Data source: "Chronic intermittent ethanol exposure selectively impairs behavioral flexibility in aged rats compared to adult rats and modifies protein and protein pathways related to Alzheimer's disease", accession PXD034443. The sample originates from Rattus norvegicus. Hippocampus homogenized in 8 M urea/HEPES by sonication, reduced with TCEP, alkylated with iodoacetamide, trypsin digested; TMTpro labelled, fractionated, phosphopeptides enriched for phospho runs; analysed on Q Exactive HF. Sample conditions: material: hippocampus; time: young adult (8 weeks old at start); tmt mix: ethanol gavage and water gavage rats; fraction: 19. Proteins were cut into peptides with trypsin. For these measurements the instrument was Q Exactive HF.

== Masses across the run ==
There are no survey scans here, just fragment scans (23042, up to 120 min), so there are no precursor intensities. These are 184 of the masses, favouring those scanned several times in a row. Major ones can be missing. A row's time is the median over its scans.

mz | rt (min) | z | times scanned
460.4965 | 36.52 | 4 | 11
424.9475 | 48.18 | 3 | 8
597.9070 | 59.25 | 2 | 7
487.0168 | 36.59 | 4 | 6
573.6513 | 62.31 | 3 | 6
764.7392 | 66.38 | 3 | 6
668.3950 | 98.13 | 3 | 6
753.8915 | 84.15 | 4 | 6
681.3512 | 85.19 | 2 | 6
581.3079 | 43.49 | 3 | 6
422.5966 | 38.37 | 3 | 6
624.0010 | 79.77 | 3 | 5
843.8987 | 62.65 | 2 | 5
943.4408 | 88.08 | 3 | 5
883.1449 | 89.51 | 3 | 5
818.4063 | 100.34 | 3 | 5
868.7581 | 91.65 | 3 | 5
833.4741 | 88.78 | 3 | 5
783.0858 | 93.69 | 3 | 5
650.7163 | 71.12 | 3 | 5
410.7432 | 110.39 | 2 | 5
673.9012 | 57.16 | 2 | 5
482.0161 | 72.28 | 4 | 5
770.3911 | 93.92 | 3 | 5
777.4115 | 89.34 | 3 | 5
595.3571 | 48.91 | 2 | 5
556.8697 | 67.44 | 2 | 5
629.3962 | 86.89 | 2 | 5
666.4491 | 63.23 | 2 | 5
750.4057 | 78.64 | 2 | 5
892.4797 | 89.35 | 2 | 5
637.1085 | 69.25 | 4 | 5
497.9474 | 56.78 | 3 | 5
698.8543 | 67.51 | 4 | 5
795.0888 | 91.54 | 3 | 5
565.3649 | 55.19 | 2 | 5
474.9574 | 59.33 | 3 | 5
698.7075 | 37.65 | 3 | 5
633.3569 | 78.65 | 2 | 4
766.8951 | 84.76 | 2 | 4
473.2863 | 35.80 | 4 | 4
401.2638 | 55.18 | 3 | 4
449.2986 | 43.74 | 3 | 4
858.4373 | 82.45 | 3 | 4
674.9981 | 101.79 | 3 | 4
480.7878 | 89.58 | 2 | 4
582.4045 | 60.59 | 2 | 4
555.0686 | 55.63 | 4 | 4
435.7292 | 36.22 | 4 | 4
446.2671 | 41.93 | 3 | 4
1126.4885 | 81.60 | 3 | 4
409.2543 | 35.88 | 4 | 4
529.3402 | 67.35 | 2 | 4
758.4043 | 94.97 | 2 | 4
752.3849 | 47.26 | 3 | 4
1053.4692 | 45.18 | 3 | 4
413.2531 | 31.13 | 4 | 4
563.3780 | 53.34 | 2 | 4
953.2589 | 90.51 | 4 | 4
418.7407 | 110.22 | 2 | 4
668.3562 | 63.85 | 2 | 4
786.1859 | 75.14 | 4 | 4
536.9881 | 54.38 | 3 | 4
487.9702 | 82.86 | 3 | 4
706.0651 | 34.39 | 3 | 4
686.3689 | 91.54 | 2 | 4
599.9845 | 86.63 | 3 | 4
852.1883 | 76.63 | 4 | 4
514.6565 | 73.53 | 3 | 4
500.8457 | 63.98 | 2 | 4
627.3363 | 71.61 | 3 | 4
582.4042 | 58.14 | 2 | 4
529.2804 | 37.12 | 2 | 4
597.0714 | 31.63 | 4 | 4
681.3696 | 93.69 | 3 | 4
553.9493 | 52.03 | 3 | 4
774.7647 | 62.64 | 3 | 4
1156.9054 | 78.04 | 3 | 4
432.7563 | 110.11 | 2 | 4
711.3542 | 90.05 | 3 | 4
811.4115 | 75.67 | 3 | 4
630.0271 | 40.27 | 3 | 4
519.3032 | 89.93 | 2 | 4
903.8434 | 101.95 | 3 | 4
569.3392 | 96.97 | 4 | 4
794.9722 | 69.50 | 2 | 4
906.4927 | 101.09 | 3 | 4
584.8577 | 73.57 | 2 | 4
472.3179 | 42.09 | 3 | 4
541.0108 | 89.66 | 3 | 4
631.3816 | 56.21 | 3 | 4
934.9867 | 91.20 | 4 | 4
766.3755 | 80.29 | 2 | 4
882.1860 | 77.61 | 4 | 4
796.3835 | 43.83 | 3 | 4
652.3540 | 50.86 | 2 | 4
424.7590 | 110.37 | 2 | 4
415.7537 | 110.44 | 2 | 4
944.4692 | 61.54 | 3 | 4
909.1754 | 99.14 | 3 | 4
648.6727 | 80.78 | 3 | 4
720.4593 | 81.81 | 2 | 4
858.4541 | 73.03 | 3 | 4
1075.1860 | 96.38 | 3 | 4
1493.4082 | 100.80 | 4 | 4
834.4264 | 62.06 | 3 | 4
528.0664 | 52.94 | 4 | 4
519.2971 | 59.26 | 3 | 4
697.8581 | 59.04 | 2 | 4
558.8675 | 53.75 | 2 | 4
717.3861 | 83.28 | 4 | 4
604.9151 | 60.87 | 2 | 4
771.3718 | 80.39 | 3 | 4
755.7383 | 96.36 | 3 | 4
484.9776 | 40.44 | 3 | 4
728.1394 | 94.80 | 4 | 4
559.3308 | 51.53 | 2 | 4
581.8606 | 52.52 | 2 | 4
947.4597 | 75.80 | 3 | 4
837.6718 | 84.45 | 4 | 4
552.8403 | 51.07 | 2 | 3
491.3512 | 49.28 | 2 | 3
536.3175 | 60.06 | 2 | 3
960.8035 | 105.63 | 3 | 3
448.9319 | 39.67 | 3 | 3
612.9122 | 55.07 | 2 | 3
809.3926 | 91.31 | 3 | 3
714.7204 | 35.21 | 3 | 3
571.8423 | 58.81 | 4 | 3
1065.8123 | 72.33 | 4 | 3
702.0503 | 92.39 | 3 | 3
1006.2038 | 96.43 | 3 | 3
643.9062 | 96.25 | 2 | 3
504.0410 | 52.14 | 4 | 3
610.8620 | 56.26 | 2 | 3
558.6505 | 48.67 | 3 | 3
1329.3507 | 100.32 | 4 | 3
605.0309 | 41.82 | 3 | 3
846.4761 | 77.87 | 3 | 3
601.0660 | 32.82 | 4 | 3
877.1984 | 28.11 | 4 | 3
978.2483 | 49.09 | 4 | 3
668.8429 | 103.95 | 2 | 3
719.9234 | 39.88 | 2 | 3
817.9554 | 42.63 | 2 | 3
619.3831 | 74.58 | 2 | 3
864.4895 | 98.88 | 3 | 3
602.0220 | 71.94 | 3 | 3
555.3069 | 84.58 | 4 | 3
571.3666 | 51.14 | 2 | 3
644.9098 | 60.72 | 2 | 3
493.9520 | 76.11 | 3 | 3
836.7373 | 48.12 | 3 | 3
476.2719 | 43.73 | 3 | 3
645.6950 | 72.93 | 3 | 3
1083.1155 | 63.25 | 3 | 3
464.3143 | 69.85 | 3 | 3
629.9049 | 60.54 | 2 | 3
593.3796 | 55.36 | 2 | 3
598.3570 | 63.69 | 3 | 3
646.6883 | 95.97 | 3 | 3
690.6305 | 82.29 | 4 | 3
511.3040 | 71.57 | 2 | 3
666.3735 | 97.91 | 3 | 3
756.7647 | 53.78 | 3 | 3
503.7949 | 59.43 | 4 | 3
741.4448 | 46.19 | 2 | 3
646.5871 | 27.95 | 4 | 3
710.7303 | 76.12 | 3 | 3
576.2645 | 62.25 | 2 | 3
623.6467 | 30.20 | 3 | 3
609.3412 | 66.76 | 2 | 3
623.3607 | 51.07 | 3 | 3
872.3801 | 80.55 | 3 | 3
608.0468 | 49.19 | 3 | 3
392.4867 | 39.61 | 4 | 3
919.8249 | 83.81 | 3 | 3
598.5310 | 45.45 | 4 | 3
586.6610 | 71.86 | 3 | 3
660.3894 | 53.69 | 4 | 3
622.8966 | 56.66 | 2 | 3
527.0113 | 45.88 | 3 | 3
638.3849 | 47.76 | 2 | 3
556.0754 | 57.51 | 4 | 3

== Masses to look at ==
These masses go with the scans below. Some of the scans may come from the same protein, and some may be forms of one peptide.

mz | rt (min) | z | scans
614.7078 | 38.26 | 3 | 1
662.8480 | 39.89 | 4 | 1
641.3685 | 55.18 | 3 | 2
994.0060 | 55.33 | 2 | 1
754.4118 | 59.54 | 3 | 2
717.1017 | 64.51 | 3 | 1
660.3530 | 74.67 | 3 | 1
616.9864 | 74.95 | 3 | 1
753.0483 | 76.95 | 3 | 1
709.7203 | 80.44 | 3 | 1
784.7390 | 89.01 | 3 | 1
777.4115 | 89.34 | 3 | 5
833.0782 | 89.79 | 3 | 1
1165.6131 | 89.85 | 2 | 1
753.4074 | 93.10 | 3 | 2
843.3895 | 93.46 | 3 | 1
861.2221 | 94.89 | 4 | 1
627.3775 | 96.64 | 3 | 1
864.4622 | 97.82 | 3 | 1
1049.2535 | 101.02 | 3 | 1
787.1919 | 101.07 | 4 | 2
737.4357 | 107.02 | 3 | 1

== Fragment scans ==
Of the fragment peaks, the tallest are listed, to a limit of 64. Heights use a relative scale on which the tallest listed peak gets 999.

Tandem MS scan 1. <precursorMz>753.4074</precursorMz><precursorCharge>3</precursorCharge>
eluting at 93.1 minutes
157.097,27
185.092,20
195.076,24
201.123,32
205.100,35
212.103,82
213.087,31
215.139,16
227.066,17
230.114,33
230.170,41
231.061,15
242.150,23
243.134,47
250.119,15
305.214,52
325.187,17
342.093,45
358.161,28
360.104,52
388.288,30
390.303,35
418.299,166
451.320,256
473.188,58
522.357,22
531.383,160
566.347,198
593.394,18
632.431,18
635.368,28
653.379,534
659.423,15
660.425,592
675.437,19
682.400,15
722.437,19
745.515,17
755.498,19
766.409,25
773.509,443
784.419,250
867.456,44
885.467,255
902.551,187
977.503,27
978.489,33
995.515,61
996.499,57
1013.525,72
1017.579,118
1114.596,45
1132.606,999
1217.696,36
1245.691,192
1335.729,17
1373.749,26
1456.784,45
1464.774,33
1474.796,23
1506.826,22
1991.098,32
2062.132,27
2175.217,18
Plausible peptides:
#1 (+304.21)-ILELEDDIQTMSDK(+304.21) (prob. 99%)
Identified fragments: 1132.606 b7; 660.425 b3; 653.379 y3; 773.509 b4; 451.320 y1; 885.467 y5; 784.419 y4; 566.347 y2; 1245.691 b8; 902.551 b5; 418.299 b1; 531.383 b2; 1017.579 b6; 212.103 internal QT-H2O; 1013.525 y6; 995.515 y6-H2O; 473.188 internal LEDD; 996.499 y6-NH3; 305.214 whole tag; 360.104 internal EDD; 243.134 internal LE; 1456.784 b10-H2O; 342.093 internal EDD-H2O; 1114.596 b7-H2O; 867.456 y5-H2O; 1217.696 a8; 390.303 a1; 230.114 internal QT; 358.161 internal LED; 635.368 y3-H2O; 1373.749 b9; 766.409 y4-H2O; 1474.796 b10; 242.150 internal IQ; 755.498 b4-H2O; 632.431 a3; 745.515 a4; 215.139 internal LE-CO; 231.061 internal DD

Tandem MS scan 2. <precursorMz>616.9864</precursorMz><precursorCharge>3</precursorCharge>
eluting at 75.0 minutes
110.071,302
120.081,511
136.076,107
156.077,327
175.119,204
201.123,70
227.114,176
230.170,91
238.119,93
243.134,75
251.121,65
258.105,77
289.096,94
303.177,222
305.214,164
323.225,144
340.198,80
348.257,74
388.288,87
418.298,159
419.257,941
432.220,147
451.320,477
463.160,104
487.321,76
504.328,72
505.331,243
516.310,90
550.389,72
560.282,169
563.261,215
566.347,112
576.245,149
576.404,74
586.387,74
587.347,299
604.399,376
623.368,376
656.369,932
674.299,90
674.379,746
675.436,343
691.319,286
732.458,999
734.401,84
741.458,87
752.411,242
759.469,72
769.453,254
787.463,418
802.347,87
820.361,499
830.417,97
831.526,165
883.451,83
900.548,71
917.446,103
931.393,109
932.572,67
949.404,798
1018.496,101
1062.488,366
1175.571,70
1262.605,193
Plausible peptides:
#1 (+304.21)-NPASLLEEQMEGAR (prob. 99%)
Identified fragments: 419.257 b1; 656.369 b4-H2O; 949.404 y8; 674.379 b4; 820.361 y7; 787.463 b5; 1062.488 y9; 587.347 b3; 691.319 y6; 769.453 b5-H2O; 303.177 y3; 563.261 y5; 175.119 y1; 1262.605 y11; 305.214 whole tag; 432.220 y4; 931.393 y8-H2O; 516.310 b2; 674.299 y6-NH3; 802.347 y7-H2O; 243.134 internal LE; 759.469 a5; 900.548 b6; 201.123 internal SL; 1175.571 y10

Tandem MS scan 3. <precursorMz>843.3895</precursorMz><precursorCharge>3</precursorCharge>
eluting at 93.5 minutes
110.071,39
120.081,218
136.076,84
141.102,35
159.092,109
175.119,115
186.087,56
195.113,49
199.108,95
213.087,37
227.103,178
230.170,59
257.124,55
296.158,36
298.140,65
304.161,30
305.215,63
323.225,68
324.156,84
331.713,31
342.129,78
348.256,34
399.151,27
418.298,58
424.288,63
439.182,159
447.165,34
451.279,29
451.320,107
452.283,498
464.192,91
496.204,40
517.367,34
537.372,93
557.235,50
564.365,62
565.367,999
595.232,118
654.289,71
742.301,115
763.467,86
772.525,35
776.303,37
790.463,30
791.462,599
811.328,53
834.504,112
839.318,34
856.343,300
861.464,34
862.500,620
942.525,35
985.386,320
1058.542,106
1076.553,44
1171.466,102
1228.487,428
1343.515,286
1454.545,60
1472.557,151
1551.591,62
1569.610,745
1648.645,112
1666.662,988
Plausible peptides:
#1 (+304.21)-FIPEAPPEDGWENFMC(+57.02)ER (prob. 99%)
Identified fragments: 565.367 b2; 1666.662 y13; 1569.610 y12; 862.500 b5; 791.462 b4; 452.283 b1; 1228.487 y9; 985.386 y7; 856.343 y6; 1343.515 y10; 120.081 imm(F); 227.103 internal PE; 439.182 internal PPED; 1472.557 y11; 595.232 y4; 175.119 y1; 742.301 y5; 834.504 a5; 1648.645 y13-H2O; 159.092 imm(W); 1171.466 y8; 199.108 internal PE-CO; 537.372 a2; 464.192 y3; 763.467 a4; 324.156 internal PPE; 342.129 internal PED; 298.140 internal PEA; 305.215 whole tag; 424.288 a1; 1551.591 y12-H2O; 1454.545 y11-H2O; 195.113 internal PP; 496.204 internal PPEDG; 776.303 y12-H2O 2+; 839.318 y6-NH3; 447.165 y3-NH3; 304.161 y2; 399.151 internal PEDG

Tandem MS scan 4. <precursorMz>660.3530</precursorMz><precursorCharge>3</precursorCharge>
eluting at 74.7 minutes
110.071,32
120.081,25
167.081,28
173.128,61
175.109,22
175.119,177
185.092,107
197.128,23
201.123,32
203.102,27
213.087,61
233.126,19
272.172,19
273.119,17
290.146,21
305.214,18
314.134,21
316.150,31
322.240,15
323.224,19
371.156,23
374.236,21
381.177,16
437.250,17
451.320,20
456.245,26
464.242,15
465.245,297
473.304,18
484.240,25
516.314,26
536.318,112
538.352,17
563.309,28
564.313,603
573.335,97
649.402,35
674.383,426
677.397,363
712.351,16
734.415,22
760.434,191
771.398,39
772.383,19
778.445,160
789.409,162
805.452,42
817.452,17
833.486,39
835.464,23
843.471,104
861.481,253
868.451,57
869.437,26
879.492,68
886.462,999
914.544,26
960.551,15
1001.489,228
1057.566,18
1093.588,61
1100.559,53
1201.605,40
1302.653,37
Plausible peptides:
#1 (+304.21)-C(+57.02)VLTTVDPDTGIIDR (prob. 99%)
Identified fragments: 886.462 y8; 564.313 b2; 674.383 y6; 677.397 b3; 465.245 b1; 861.481 b5-H2O; 1001.489 y9; 760.434 b4-H2O; 175.119 y1; 789.409 y7; 778.445 b4; 536.318 a2; 185.092 internal DP-CO; 573.335 y5; 879.492 b5; 173.128 internal TV-CO; 1093.588 b7; 213.087 internal DP; 868.451 y8-H2O; 1100.559 y10; 1201.605 y11; 771.398 y7-H2O; 1302.653 y12; 649.402 a3; 201.123 internal TV; 316.150 internal TVD; 203.102 internal TT; 869.437 y8-NH3; 516.314 y4; 484.240 internal PDTGI; 371.156 internal PDTG; 175.109 internal TT-CO; 314.134 internal PDT; 290.146 y2; 772.383 y7-NH3; 305.214 whole tag; 437.250 a1; 273.119 y2-NH3; 960.551 b6-H2O

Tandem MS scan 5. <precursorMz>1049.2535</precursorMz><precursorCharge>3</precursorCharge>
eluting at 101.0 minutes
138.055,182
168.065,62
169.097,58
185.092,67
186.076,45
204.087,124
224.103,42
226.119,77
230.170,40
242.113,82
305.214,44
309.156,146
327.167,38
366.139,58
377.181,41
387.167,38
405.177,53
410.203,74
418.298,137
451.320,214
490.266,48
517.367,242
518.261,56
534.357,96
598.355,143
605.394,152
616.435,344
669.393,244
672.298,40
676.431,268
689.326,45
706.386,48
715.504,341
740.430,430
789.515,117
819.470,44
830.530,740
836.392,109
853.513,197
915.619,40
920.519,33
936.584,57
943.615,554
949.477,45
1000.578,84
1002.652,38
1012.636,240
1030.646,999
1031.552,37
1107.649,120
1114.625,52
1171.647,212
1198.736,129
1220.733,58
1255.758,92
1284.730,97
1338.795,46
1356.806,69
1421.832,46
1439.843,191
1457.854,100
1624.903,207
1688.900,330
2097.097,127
Plausible peptides:
#1 (+304.21)-LVVVDISPAGTTPGSYLGNFIAAM(+15.99)K(+304.21) (prob. 99%)
Identified fragments: 1030.646 b7; 830.530 b5; 943.615 b6; 740.430 y4; 616.435 b3; 715.504 b4; 1688.900 y13; 676.431 y4-CH4SO; 669.393 y3; 517.367 b2; 1012.636 b7-H2O; 451.320 y1; 1171.647 y8; 1624.903 y13-CH4SO; 853.513 y5; 1439.843 b12-H2O; 605.394 y3-CH4SO; 598.355 y2; 418.298 b1; 1198.736 b9; 1107.649 y8-CH4SO; 789.515 y5-CH4SO; 1457.854 b12; 1284.730 y9; 534.357 y2-CH4SO; 1255.758 b10; 1000.578 y6; 242.113 internal PGS; 226.119 internal PAG; 1356.806 b11; 185.092 internal SP; 169.097 internal PA; 1220.733 y9-CH4SO; 936.584 y6-CH4SO; 518.261 internal PGSYL; 405.177 internal PGSY; 1114.625 y7; 1338.795 b11-H2O; 305.214 whole tag; 224.103 internal PGS-H2O; 915.619 a6; 327.167 internal PAGT; 1002.652 a7

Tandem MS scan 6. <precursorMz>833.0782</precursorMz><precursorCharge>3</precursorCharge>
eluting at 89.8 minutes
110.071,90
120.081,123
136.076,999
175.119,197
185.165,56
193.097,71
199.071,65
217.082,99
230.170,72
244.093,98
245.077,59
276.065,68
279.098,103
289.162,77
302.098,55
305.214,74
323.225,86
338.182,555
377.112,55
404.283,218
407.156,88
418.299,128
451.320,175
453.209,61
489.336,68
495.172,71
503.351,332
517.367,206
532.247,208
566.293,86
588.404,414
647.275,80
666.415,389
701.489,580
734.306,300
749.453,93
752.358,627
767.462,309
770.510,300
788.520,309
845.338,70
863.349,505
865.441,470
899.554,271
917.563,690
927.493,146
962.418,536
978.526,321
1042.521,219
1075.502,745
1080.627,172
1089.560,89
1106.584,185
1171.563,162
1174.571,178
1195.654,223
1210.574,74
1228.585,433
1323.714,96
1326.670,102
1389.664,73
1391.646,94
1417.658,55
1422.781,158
Plausible peptides:
#1 (+304.21)-VVYTC(+57.02)DEGYQLLGEIDYR (prob. 99%)
Identified fragments: 136.076 imm(Y); 752.358 y6; 338.182 y2; 865.441 y7; 1228.585 b8; 666.415 b3; 503.351 b2; 978.526 y8; 767.462 b4; 1042.521 b6; 404.283 b1; 175.119 y1; 1106.584 y9; 1171.563 b7; 927.493 b5; 279.098 internal DY; 1326.670 y11; 217.082 internal DE-CO; 1391.646 b9; 749.453 b4-H2O; 1089.560 y9-NH3; 566.293 y4; 305.214 whole tag; 1210.574 b8-H2O; 276.065 internal C(+57.02)D; 453.209 y3; 245.077 internal DE; 302.098 internal DEG; 377.112 internal TC(+57.02)D

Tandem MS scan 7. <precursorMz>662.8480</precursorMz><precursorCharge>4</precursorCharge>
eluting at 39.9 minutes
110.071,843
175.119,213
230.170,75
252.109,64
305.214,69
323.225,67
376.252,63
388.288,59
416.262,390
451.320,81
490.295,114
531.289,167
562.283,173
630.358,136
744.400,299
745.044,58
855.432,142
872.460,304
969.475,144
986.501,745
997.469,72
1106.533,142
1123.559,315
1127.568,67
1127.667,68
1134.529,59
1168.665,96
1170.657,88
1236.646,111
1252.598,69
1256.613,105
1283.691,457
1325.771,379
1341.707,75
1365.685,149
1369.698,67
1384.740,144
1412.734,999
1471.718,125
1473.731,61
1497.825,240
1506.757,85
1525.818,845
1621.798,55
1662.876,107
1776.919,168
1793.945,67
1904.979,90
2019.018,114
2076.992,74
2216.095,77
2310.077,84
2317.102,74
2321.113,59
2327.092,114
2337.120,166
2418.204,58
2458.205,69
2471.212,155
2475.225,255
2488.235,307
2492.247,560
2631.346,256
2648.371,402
Plausible peptides:
#1 (+304.21)-ANMDK(+304.21)DELHNQNVDLQR (prob. 99%)
Identified fragments: 1412.734 b7; 1525.818 b8; 110.071 imm(H); 986.501 y8; 1283.691 b6; 2648.371 p; 416.262 y3; 1123.559 y9; 872.460 y7; 744.400 y6; 1497.825 a8; 175.119 y1; 562.283 y9 2+; 1776.919 b10; 531.289 y4; 1365.685 y11; 1384.740 a7; 969.475 y8-NH3; 1106.533 y9-NH3; 855.432 y7-NH3; 630.358 y5; 490.295 b2; 2019.018 b12; 1236.646 y10; 1662.876 b9; 1168.665 b5; 1904.979 b11; 2216.095 b14-NH3; 305.214 whole tag; 252.109 internal HN; 376.252 b1; 745.044 b14 3+

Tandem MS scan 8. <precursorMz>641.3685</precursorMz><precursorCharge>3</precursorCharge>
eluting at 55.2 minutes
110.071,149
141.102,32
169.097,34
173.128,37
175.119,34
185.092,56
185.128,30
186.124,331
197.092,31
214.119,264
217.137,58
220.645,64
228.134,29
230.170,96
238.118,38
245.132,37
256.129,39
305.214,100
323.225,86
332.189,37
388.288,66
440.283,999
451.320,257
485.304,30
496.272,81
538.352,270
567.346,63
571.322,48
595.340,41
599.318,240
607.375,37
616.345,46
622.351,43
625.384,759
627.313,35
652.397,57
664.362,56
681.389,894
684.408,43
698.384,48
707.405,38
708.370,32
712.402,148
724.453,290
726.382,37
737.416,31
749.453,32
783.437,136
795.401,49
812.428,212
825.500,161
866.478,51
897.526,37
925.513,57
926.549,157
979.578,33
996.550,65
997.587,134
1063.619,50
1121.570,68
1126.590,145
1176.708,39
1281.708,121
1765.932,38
Plausible peptides:
#1 (+304.21)-NVYMLATTVSSK(+304.21) (prob. 99%)
Identified fragments: 681.389 b3; 625.384 y3; 724.453 y4; 538.352 y2; 451.320 y1; 812.428 b4; 825.500 y5; 926.549 y6; 997.587 y7; 305.214 whole tag; 996.550 b6; 217.137 internal ML-CO; 925.513 b5; 664.362 b3-NH3; 795.401 b4-NH3; 245.132 internal ML; 607.375 y3-H2O; 979.578 y7-H2O; 185.128 internal LA

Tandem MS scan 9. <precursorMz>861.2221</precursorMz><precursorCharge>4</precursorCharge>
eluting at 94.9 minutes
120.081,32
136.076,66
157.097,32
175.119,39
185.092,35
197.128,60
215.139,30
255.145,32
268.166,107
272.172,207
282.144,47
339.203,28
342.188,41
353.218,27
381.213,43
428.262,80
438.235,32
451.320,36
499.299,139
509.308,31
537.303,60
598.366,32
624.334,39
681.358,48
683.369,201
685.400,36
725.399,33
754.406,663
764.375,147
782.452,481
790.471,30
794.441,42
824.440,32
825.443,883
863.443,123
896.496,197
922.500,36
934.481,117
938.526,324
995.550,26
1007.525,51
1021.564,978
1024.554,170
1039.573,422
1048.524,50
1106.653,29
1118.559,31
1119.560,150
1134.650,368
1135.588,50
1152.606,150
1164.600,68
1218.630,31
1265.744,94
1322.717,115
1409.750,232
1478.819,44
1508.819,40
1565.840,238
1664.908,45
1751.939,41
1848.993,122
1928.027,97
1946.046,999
Plausible peptides:
#1 (+304.21)-SGAYAALTLLGSSPPSVGVSGLQQNPSVAGVPR (prob. 99%)
Identified fragments: 1946.046 y20; 1021.564 b8-H2O; 825.443 b6; 754.406 b5; 782.452 y8; 1039.573 b8; 1134.650 b9-H2O; 938.526 b7; 1565.840 y16; 1409.750 y14; 272.172 y2; 683.369 b4; 896.496 y9; 1024.554 y10; 1152.606 y11; 499.299 y5; 1848.993 y19; 1322.717 y13; 1928.027 y20-H2O; 1265.744 b10; 428.262 y4; 136.076 imm(Y); 197.128 internal VP; 537.303 internal PPSVGV; 1007.525 y10-NH3; 1135.588 y11-NH3; 282.144 internal SPP; 1664.908 y17; 1478.819 b13-H2O; 381.213 internal PPSV; 1751.939 y18; 1508.819 y15; 175.119 y1; 685.400 y7; 185.092 internal SP; 255.145 y2-NH3; 157.097 internal VG; 598.366 y6; 824.440 y17-NH3 2+; 438.235 internal PPSVG; 215.139 internal LT

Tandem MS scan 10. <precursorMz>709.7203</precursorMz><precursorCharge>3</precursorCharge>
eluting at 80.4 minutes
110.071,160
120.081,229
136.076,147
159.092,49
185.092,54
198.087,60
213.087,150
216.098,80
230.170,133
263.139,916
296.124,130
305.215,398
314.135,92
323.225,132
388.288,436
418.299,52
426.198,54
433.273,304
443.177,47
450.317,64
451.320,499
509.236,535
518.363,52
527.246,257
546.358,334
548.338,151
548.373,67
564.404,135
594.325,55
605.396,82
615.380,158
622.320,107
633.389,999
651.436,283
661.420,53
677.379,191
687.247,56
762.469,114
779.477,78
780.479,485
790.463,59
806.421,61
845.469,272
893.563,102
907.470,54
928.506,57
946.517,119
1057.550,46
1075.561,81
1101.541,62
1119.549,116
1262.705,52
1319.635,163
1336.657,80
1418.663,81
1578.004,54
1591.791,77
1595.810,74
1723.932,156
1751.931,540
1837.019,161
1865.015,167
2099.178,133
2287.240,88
Plausible peptides:
#1 (+304.21)-QLSPDTEEDK(+304.21)LPF (prob. 99%)
Identified fragments: 633.389 b3; 263.139 y2; 1751.931 b10; 305.215 whole tag; 546.358 b2; 433.273 b1; 845.469 b5; 120.081 imm(F); 677.379 internal EDK(+304.21); 1865.015 b11; 1319.635 b9; 1837.019 a11; 615.380 b3-H2O; 1723.932 a10; 548.338 internal DK(+304.21); 213.087 internal PD; 296.124 internal PDT-H2O; 946.517 b6; 314.135 internal PDT; 605.396 a3; 1075.561 b7; 806.421 internal EEDK(+304.21); 790.463 internal EDK(+304.21)L; 928.506 b6-H2O; 687.247 internal PDTEED; 185.092 internal SP; 661.420 internal DK(+304.21)L; 518.363 a2; 443.177 internal PDTE; 1057.550 b7-H2O

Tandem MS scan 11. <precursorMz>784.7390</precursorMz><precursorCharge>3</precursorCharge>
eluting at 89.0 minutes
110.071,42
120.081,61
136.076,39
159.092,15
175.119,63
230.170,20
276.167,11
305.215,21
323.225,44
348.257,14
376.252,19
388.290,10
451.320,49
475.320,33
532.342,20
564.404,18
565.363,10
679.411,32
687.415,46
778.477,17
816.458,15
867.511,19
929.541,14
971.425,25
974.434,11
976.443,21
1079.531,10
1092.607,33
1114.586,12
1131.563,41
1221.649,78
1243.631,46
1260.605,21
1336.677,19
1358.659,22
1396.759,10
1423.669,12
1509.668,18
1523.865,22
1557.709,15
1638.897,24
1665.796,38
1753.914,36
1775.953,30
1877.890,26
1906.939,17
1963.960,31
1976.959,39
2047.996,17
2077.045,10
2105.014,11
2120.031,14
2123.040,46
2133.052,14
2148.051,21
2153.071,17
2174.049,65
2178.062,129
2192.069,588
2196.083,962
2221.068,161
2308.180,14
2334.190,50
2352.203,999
Plausible peptides:
#1 (+304.21)-AVGFVSEDEYLEIQGITR with a sodium ion in place of a proton (+21.982 Da) (unlocalised) (prob. 90%)
Identified fragments: 2352.203 p; 1221.649 y10; 175.119 y1; 120.081 imm(F); 687.415 y6; 1131.563 b8; 1976.959 y17; 136.076 imm(Y); 1665.796 b12; 475.320 b2; 1092.607 y9; 679.411 b4; 1963.960 b15; 1877.890 y16; 1358.659 y11; 305.215 whole tag; 1260.605 b9; 532.342 b3; 376.252 b1; 778.477 b5; 1906.939 b14; 816.458 y7; 1557.709 y13-NH3; 929.541 y8; 348.257 a1; 1423.669 b10; 276.167 y2; 2077.045 b16

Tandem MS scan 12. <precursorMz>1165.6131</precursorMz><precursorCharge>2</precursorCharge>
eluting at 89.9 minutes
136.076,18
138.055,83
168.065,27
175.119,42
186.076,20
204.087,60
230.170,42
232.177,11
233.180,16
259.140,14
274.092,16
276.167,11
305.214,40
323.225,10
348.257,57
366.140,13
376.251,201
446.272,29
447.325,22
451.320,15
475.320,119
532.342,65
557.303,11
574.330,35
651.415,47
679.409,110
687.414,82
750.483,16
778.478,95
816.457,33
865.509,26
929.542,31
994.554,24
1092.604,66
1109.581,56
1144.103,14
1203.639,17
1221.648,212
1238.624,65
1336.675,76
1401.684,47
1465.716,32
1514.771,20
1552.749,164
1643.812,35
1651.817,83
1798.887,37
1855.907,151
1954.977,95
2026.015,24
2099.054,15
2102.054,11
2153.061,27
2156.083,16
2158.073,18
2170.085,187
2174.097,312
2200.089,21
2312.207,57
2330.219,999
Relative to scan 11, the neutral mass is about 21.98 Da lighter. Recurring here: that scan's b5, y1, y2, y6, y7, y8, y9 and y10. Shifted by that mass: scan 11's b8 to 1109.581, b9 to 1238.624, b10 to 1401.684, b12 to 1643.812, y11 to 1336.675.
Plausible peptides:
#1 (+304.21)-AVGFVSEDEYLEIQGITR (prob. 99%)
Identified fragments: 2330.219 p; 1221.648 y10; 376.251 b1; 1552.749 y13; 1855.907 y16; 475.320 b2; 679.409 b4; 1954.977 y17; 778.478 b5; 1651.817 y14; 687.414 y6; 1336.675 y11; 1092.604 y9; 1238.624 b9; 532.342 b3; 348.257 a1; 1109.581 b8; 1401.684 b10; 651.415 a4; 175.119 y1; 305.214 whole tag; 1798.887 y15; 574.330 y5; 1643.812 b12; 816.457 y7; 1465.716 y12; 929.542 y8; 446.272 y4; 865.509 b6; 994.554 b7; 447.325 a2; 1514.771 b11; 136.076 imm(Y); 1203.639 y10-H2O; 750.483 a5; 259.140 y2-NH3; 276.167 y2; 557.303 y5-NH3

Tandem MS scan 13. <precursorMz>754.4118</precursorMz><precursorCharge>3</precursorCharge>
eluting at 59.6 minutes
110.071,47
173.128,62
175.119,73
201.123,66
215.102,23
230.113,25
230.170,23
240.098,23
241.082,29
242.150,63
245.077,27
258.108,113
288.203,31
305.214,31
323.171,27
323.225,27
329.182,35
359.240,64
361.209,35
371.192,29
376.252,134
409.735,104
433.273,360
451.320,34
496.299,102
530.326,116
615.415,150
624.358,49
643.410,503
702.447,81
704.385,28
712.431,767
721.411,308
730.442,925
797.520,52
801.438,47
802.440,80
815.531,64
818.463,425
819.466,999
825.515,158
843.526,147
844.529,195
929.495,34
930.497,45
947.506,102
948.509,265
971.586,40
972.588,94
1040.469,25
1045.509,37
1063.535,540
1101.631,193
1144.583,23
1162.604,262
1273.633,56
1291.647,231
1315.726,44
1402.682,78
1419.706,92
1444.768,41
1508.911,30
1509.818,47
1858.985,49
Plausible peptides: unknown

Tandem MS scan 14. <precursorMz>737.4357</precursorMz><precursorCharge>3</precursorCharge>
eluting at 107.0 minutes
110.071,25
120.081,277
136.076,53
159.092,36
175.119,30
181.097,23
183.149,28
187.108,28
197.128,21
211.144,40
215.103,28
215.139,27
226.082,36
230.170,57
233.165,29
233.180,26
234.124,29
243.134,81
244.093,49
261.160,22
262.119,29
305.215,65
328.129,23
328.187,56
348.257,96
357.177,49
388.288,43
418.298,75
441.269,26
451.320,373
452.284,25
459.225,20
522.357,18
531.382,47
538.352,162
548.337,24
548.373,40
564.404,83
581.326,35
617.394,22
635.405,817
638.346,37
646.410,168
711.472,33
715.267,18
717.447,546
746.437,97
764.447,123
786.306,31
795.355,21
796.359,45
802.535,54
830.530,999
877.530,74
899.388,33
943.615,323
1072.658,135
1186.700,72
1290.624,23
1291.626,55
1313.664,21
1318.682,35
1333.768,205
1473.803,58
Plausible peptides:
#1 (+304.21)-LIDALIENFLEPSK(+304.21) (prob. 99%)
Identified fragments: 830.530 b5; 635.405 y3; 717.447 b4; 451.320 y1; 943.615 b6; 120.081 imm(F); 1333.768 b9; 646.410 b3; 538.352 y2; 1072.658 b7; 764.447 y4; 746.437 y4-H2O; 243.134 internal IE; 418.298 b1; 877.530 y5; 1186.700 b8; 305.215 whole tag; 802.535 a5; 244.093 internal EN; 357.177 internal IEN; 531.382 b2; 226.082 internal EN-H2O; 234.124 internal NF-CO; 262.119 internal NF; 233.165 internal FL-CO; 215.139 internal IE-CO; 617.394 y3-H2O; 261.160 internal FL

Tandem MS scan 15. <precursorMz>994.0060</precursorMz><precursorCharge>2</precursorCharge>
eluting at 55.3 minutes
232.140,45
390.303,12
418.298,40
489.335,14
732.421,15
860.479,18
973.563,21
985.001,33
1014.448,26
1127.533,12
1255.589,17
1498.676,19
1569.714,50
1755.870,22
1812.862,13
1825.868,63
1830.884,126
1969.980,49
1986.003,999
Plausible peptides:
#1 (+304.21)-IANEQISASSTFSDGR (prob. 90%)
Identified fragments: 1569.714 y15; 232.140 y2; 418.298 b1; 985.001 p-H2O 2+; 1014.448 y10; 1755.870 b14; 973.563 b6; 1498.676 y14; 860.479 b5; 1255.589 y12; 732.421 b4; 489.335 b2; 1127.533 y11; 390.303 a1

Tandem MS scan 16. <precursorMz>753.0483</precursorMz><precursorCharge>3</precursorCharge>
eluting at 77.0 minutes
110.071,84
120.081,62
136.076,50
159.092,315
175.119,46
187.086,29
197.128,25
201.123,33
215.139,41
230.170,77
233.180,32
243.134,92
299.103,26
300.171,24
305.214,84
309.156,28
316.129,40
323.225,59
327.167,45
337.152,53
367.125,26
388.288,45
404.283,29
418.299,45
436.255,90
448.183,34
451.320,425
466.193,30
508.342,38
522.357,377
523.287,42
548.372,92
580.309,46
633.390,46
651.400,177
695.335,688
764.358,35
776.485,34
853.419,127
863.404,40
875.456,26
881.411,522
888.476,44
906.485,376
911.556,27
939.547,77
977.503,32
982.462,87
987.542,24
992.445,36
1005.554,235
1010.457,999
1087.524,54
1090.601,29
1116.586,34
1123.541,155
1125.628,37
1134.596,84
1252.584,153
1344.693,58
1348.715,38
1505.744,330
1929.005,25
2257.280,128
Plausible peptides:
#1 (+304.21)-MSGDWELEVN(-17.03)GTEAK(+304.21) (prob. 70%)
Identified fragments: 1010.457 b6; 695.335 b4; 881.411 b5; 451.320 y1; 522.357 y2; 906.485 y6; 159.092 imm(W); 1005.554 y7; 651.400 y3; 1123.541 b7; 1252.584 b8; 853.419 a5; 243.134 internal EL; 436.255 b1; 982.462 a6; 305.214 whole tag; 1134.596 y8; 633.390 y3-H2O; 580.309 b3; 888.476 y6-H2O; 523.287 b2; 215.139 internal EL-CO; 863.404 b5-H2O; 316.129 internal WE; 992.445 b6-H2O; 1116.586 y8-H2O; 987.542 y7-H2O

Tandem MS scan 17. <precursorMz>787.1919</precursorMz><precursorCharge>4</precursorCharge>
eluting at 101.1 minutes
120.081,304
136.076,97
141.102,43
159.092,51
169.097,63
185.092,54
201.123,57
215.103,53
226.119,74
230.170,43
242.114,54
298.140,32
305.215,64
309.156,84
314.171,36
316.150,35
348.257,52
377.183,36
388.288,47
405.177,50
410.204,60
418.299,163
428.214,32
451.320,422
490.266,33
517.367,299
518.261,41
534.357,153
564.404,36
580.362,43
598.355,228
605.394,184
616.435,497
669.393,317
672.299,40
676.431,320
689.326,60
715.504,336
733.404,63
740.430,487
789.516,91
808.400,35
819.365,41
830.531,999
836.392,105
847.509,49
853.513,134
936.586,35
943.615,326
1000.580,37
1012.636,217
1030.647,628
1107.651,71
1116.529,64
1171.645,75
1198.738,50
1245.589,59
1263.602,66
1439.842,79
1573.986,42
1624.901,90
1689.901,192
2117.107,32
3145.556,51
The same neutral mass as scan 5, at another charge and at about the same time. The peaks in common include that scan's b9, y1, y2, y3, y4, y5, y6 and y8.
Plausible peptides:
#1 (+304.21)-LVVVDISPAGTTPGSYLGNFIAAM(+15.99)K(+304.21) (prob. 99%)
Identified fragments: 830.531 b5; 1030.647 b7; 616.435 b3; 740.430 y4; 451.320 y1; 715.504 b4; 943.615 b6; 676.431 y4-CH4SO; 669.393 y3; 120.081 imm(F); 517.367 b2; 598.355 y2; 1012.636 b7-H2O; 605.394 y3-CH4SO; 418.299 b1; 534.357 y2-CH4SO; 853.513 y5; 136.076 imm(Y); 789.516 y5-CH4SO; 1624.901 y13-CH4SO; 1439.842 b12-H2O; 1171.645 y8; 226.119 internal PAG; 1107.651 y8-CH4SO; 305.215 whole tag; 169.097 internal PA; 201.123 internal IS; 242.114 internal PGS; 185.092 internal SP; 215.103 internal VD; 1198.738 b9; 405.177 internal PGSY; 141.102 internal PA-CO; 518.261 internal PGSYL; 1000.580 y6; 314.171 internal VVD; 936.586 y6-CH4SO; 316.150 internal DIS; 428.214 internal PAGTT; 298.140 internal DIS-H2O

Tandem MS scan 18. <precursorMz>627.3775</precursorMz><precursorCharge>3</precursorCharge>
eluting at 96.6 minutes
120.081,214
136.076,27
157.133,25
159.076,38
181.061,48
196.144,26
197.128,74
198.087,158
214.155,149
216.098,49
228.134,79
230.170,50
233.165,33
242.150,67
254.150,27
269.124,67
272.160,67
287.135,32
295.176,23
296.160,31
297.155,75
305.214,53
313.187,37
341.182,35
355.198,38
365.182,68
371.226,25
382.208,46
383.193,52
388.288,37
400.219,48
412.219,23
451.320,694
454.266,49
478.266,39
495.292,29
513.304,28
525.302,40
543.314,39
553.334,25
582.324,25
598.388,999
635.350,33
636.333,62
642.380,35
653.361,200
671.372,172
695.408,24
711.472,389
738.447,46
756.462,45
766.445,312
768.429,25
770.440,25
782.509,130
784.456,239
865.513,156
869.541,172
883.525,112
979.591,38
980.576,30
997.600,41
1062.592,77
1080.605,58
Plausible peptides:
#1 QIASLTGLVQSALFK(+304.21) (prob. 99%)
Identified fragments: 598.388 y2; 451.320 y1; 711.472 y3; 766.445 b8-H2O; 784.456 b8; 120.081 imm(F); 653.361 b7-H2O; 671.372 b7; 869.541 y5; 198.087 internal QS-H2O; 865.513 b9-H2O; 214.155 a2; 782.509 y4; 883.525 b9; 228.134 internal VQ; 242.150 b2; 269.124 internal QSA-H2O; 272.160 internal IAS; 1080.605 b11-H2O; 305.214 whole tag; 383.193 b4-NH3; 216.098 internal QS; 400.219 b4; 382.208 b4-H2O; 756.462 a8; 997.600 y6; 159.076 internal AS; 979.591 y6-H2O; 313.187 b3; 287.135 internal QSA; 296.160 b3-NH3; 980.576 y6-NH3; 495.292 b5-H2O; 513.304 b5; 254.150 internal IAS-H2O; 371.226 internal TGLV; 295.176 b3-H2O

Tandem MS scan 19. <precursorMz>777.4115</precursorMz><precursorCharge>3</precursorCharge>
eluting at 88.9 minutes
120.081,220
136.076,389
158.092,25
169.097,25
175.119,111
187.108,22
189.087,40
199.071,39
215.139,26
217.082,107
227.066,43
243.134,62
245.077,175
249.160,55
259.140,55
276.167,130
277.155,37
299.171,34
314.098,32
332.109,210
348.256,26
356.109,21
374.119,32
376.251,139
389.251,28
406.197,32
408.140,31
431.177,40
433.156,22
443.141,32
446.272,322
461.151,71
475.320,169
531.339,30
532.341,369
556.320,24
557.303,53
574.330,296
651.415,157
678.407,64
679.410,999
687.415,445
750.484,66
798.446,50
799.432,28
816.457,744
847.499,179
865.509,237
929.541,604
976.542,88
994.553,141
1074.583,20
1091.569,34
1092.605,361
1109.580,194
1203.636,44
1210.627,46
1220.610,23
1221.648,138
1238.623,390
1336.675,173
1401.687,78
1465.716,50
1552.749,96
The same neutral mass as scan 12, in a different charge state. The peaks in common include that scan's y6, y7, y8, y9, y10, y11, y12 and y13.
Plausible peptides:
#1 (+304.21)-AVGFVSEDEYLEIQGITR (prob. 99%)
Identified fragments: 679.410 b4; 816.457 y7; 929.541 y8; 687.415 y6; 1238.623 b9; 136.076 imm(Y); 532.341 b3; 1092.605 y9; 446.272 y4; 574.330 y5; 865.509 b6; 120.081 imm(F); 332.109 internal SED; 1109.580 b8; 847.499 b6-H2O; 245.077 internal ED; 1336.675 y11; 475.320 b2; 651.415 a4; 994.553 b7; 376.251 b1; 1221.648 y10; 276.167 y2; 175.119 y1; 217.082 internal SE; 1552.749 y13; 976.542 b7-H2O; 1401.687 b10; 461.151 internal SEDE; 243.134 internal LE; 259.140 y2-NH3; 249.160 internal YL-CO; 557.303 y5-NH3; 798.446 y7-H2O; 1465.716 y12; 1210.627 a9; 1203.636 y10-H2O; 227.066 internal ED-H2O; 431.177 internal VSED; 189.087 internal SE-CO; 199.071 internal SE-H2O; 277.155 internal YL; 299.171 internal IQG; 1091.569 b8-H2O; 314.098 internal SED-H2O; 374.119 internal EDE; 406.197 internal EYL; 408.140 internal DEY; 389.251 y3; 799.432 y7-NH3; 348.256 a1; 215.139 internal IT; 169.097 internal VS-H2O; 158.092 y1-NH3; 556.320 y5-H2O; 1220.610 b9-H2O; 187.108 internal VS; 356.109 internal EDE-H2O

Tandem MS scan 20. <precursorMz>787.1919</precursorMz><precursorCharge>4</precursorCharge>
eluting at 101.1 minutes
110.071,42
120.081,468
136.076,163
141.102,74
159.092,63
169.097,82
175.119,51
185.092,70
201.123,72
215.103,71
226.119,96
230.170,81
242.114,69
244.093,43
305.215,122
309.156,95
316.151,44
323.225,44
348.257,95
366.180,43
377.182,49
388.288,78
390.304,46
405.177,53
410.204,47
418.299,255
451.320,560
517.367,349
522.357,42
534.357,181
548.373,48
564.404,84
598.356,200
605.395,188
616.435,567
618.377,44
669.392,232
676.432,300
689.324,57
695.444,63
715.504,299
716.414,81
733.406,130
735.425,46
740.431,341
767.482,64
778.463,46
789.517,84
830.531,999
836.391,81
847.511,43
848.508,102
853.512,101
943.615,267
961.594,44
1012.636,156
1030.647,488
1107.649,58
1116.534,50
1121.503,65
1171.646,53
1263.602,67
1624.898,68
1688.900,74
The same precursor as scan 17 and at about the same time. The peaks in common include scan 17's b6, b7, y1, y2, y3, y4, y5 and y8.
Plausible peptides:
#1 (+304.21)-LVVVDISPAGTTPGSYLGNFIAAM(+15.99)K(+304.21) (prob. 99%)
Identified fragments: 830.531 b5; 616.435 b3; 451.320 y1; 1030.647 b7; 120.081 imm(F); 517.367 b2; 740.431 y4; 676.432 y4-CH4SO; 715.504 b4; 943.615 b6; 418.299 b1; 669.392 y3; 598.356 y2; 605.395 y3-CH4SO; 534.357 y2-CH4SO; 136.076 imm(Y); 1012.636 b7-H2O; 305.215 whole tag; 853.512 y5; 226.119 internal PAG; 789.517 y5-CH4SO; 169.097 internal PA; 141.102 internal PA-CO; 1688.900 y13; 201.123 internal IS; 215.103 internal VD; 185.092 internal SP; 242.114 internal PGS; 1624.898 y13-CH4SO; 1107.649 y8-CH4SO; 1171.646 y8; 405.177 internal PGSY; 390.304 a1; 316.151 internal DIS

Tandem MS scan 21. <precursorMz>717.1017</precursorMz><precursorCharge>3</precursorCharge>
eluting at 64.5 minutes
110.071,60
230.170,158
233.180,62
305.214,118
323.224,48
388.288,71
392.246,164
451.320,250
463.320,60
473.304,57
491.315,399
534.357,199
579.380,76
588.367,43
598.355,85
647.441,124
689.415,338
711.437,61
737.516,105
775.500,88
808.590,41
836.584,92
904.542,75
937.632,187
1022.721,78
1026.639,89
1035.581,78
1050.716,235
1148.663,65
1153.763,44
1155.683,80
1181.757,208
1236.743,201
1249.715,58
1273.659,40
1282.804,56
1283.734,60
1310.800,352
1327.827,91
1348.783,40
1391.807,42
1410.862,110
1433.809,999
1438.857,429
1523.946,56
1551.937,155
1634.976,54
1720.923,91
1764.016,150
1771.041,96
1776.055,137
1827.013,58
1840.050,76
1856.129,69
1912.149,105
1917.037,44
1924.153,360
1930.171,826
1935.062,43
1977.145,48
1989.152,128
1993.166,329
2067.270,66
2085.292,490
Plausible peptides:
#1 (+304.21)-K(+304.21)VTLMEQLM(+15.99)K(+304.21) (prob. 99%)
Identified fragments: 1438.857 b7; 1310.800 b6; 451.320 y1; 1050.716 b4; 1181.757 b5; 534.357 y2-CH4SO; 937.632 b3; 1551.937 b8; 647.441 y3-CH4SO; 305.214 whole tag; 1410.862 a7; 737.516 b1; 836.584 b2; 775.500 y4-CH4SO; 598.355 y2; 1035.581 y6-CH4SO; 1022.721 a4; 904.542 y5-CH4SO; 1148.663 y7-CH4SO; 711.437 y3; 1249.715 y8-CH4SO; 1523.946 a8; 1282.804 a6; 1634.976 b9-CH4SO; 1153.763 a5; 808.590 a2; 1348.783 y9-CH4SO

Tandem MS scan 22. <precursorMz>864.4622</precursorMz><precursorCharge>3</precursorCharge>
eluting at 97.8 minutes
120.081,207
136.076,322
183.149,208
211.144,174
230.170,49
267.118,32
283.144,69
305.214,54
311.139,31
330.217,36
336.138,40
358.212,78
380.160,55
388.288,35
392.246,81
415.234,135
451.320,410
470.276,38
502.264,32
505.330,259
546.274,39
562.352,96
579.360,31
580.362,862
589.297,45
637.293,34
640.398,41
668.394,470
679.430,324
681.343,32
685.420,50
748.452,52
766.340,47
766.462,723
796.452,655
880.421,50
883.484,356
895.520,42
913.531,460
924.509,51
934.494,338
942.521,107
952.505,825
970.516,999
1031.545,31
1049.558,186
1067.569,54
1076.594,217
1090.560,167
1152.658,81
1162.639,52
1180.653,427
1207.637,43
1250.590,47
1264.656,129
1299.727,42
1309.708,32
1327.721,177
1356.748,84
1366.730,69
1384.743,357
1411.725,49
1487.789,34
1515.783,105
Plausible peptides:
#1 (+304.21)-SLYQSSPLFGMYFSVEK(+304.21) (prob. 60%)
#2 (+304.21)-SIYQSSPLFGMYFSVEK(+304.21) (prob. 40%)
Mass alone cannot separate the I and L versions.
Identified fragments for the first candidate: 970.516 b6; 580.362 y2; 952.505 b6-H2O; 766.462 y4; 796.452 b4; 668.394 b3; 913.531 y5; 1180.653 b8; 451.320 y1; 1384.743 b10; 883.484 b5; 679.430 y3; 136.076 imm(Y); 505.330 b2; 1076.594 y6; 183.149 internal PL-CO; 120.081 imm(F); 1049.558 b7-H2O; 1327.721 b9; 211.144 internal PL; 415.234 internal PLFG; 1264.656 y8; 942.521 a6; 1515.783 b11; 562.352 y2-H2O; 1356.748 a10; 392.246 b1; 1152.658 a8; 358.212 internal PLF; 1366.730 b10-H2O; 283.144 internal YF-CO; 305.214 whole tag; 1067.569 b7; 748.452 y4-H2O; 1162.639 b8-H2O; 1411.725 y9; 1207.637 y7; 1299.727 a9; 895.520 y5-H2O; 640.398 a3; 336.138 internal FGM; 546.274 internal PLFGM; 1487.789 a11; 1309.708 b9-H2O; 311.139 internal YF

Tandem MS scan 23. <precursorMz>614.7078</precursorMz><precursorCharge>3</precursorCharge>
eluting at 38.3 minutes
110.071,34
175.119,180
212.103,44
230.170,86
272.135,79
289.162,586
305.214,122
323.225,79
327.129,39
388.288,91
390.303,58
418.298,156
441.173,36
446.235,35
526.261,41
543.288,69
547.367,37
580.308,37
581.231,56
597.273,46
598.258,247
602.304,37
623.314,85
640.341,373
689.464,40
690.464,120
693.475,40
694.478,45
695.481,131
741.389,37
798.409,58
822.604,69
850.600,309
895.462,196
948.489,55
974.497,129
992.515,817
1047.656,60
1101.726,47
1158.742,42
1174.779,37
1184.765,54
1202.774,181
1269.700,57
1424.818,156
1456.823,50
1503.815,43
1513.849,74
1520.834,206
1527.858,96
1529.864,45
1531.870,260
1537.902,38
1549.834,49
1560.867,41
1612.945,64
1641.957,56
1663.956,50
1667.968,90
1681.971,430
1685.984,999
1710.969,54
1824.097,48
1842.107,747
Plausible peptides:
#1 (+304.21)-LK(+304.21)PPGTPPPSSR (prob. 99%)
Identified fragments: 992.515 y10; 1842.107 p; 640.341 y6; 850.600 b2; 895.462 y9; 1202.774 b6; 175.119 y1; 418.298 b1; 1424.818 y11; 974.497 y10-H2O; 305.214 whole tag; 623.314 y6-NH3; 822.604 a2; 543.288 y5; 798.409 y8; 390.303 a1; 1184.765 b6-H2O; 1101.726 b5; 526.261 y5-NH3; 1174.779 a6; 741.389 y7; 446.235 y4

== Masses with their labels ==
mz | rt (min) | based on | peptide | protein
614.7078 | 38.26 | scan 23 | (+304.21)-LK(+304.21)PPGTPPPSSR | Ksr2
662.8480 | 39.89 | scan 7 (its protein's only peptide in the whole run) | (+304.21)-ANMDK(+304.21)DELHNQNVDLQR | Dixdc1 (rests on one peptide)
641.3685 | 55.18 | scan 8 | (+304.21)-NVYMLATTVSSK(+304.21) | Pgm2l1
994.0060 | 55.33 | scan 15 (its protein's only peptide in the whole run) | (+304.21)-IANEQISASSTFSDGR | Nrp2 (rests on one peptide)
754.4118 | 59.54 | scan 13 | no label | -
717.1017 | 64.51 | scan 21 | (+304.21)-K(+304.21)VTLMEQLM(+15.99)K(+304.21) | Pgm2l1
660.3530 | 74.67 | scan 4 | (+304.21)-C(+57.02)VLTTVDPDTGIIDR | Mtarc2
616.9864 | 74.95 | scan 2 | (+304.21)-NPASLLEEQMEGAR | Arhgef11
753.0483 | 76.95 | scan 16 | (+304.21)-MSGDWELEVN(-17.03)GTEAK(+304.21) (uncertain) | C1qbp, if the peptide is right
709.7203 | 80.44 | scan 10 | (+304.21)-QLSPDTEEDK(+304.21)LPF | Ksr2
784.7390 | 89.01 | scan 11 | (+304.21)-AVGFVSEDEYLEIQGITR and a sodium ion in place of a proton (+21.982 Da), position not fixed by the fragments | Ntm
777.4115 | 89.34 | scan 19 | (+304.21)-AVGFVSEDEYLEIQGITR | Ntm
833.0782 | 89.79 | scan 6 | (+304.21)-VVYTC(+57.02)DEGYQLLGEIDYR | Cfh
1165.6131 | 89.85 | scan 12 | (+304.21)-AVGFVSEDEYLEIQGITR | Ntm
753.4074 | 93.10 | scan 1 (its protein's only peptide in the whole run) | (+304.21)-ILELEDDIQTMSDK(+304.21) | Calcoco1 (rests on one peptide)
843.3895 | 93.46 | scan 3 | (+304.21)-FIPEAPPEDGWENFMC(+57.02)ER | Pfkl
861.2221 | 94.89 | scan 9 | (+304.21)-SGAYAALTLLGSSPPSVGVSGLQQNPSVAGVPR | Arhgef11
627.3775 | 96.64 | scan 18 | QIASLTGLVQSALFK(+304.21) | Etl4
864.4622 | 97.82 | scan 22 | (+304.21)-SLYQSSPLFGMYFSVEK(+304.21) (I or L uncertain) | Mtarc2
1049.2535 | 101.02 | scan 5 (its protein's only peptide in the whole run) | (+304.21)-LVVVDISPAGTTPGSYLGNFIAAM(+15.99)K(+304.21) | Abhd11 (rests on one peptide)
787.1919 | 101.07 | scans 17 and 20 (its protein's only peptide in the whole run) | (+304.21)-LVVVDISPAGTTPGSYLGNFIAAM(+15.99)K(+304.21) | Abhd11 (rests on one peptide)
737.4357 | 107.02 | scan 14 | (+304.21)-LIDALIENFLEPSK(+304.21) | Pgm2l1

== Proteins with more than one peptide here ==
- Scans 2 and 9: 2 peptides of Rho guanine nucleotide exchange factor 11 (Arhgef11, A0A8I6A5B5). These scans cover residues 128-160 and 220-233 of its 1566 residues.
- Scans 4 and 22: 2 peptides of Mitochondrial amidoxime reducing component 2 (Mtarc2, O88994). These scans cover residues 274-288 and 307-323 of its 338 residues.
- Scans 8, 14 and 21: 3 peptides of RCG40012, isoform CRA_a (Pgm2l1, A6I6M0). These scans cover residues 380-391, 467-476 and 600-613 of its 621 residues.
- Scans 10 and 23: 2 peptides of Kinase suppressor of ras 2 (Ksr2, M0RBD3). These scans cover residues 285-296 and 839-851 of its 950 residues.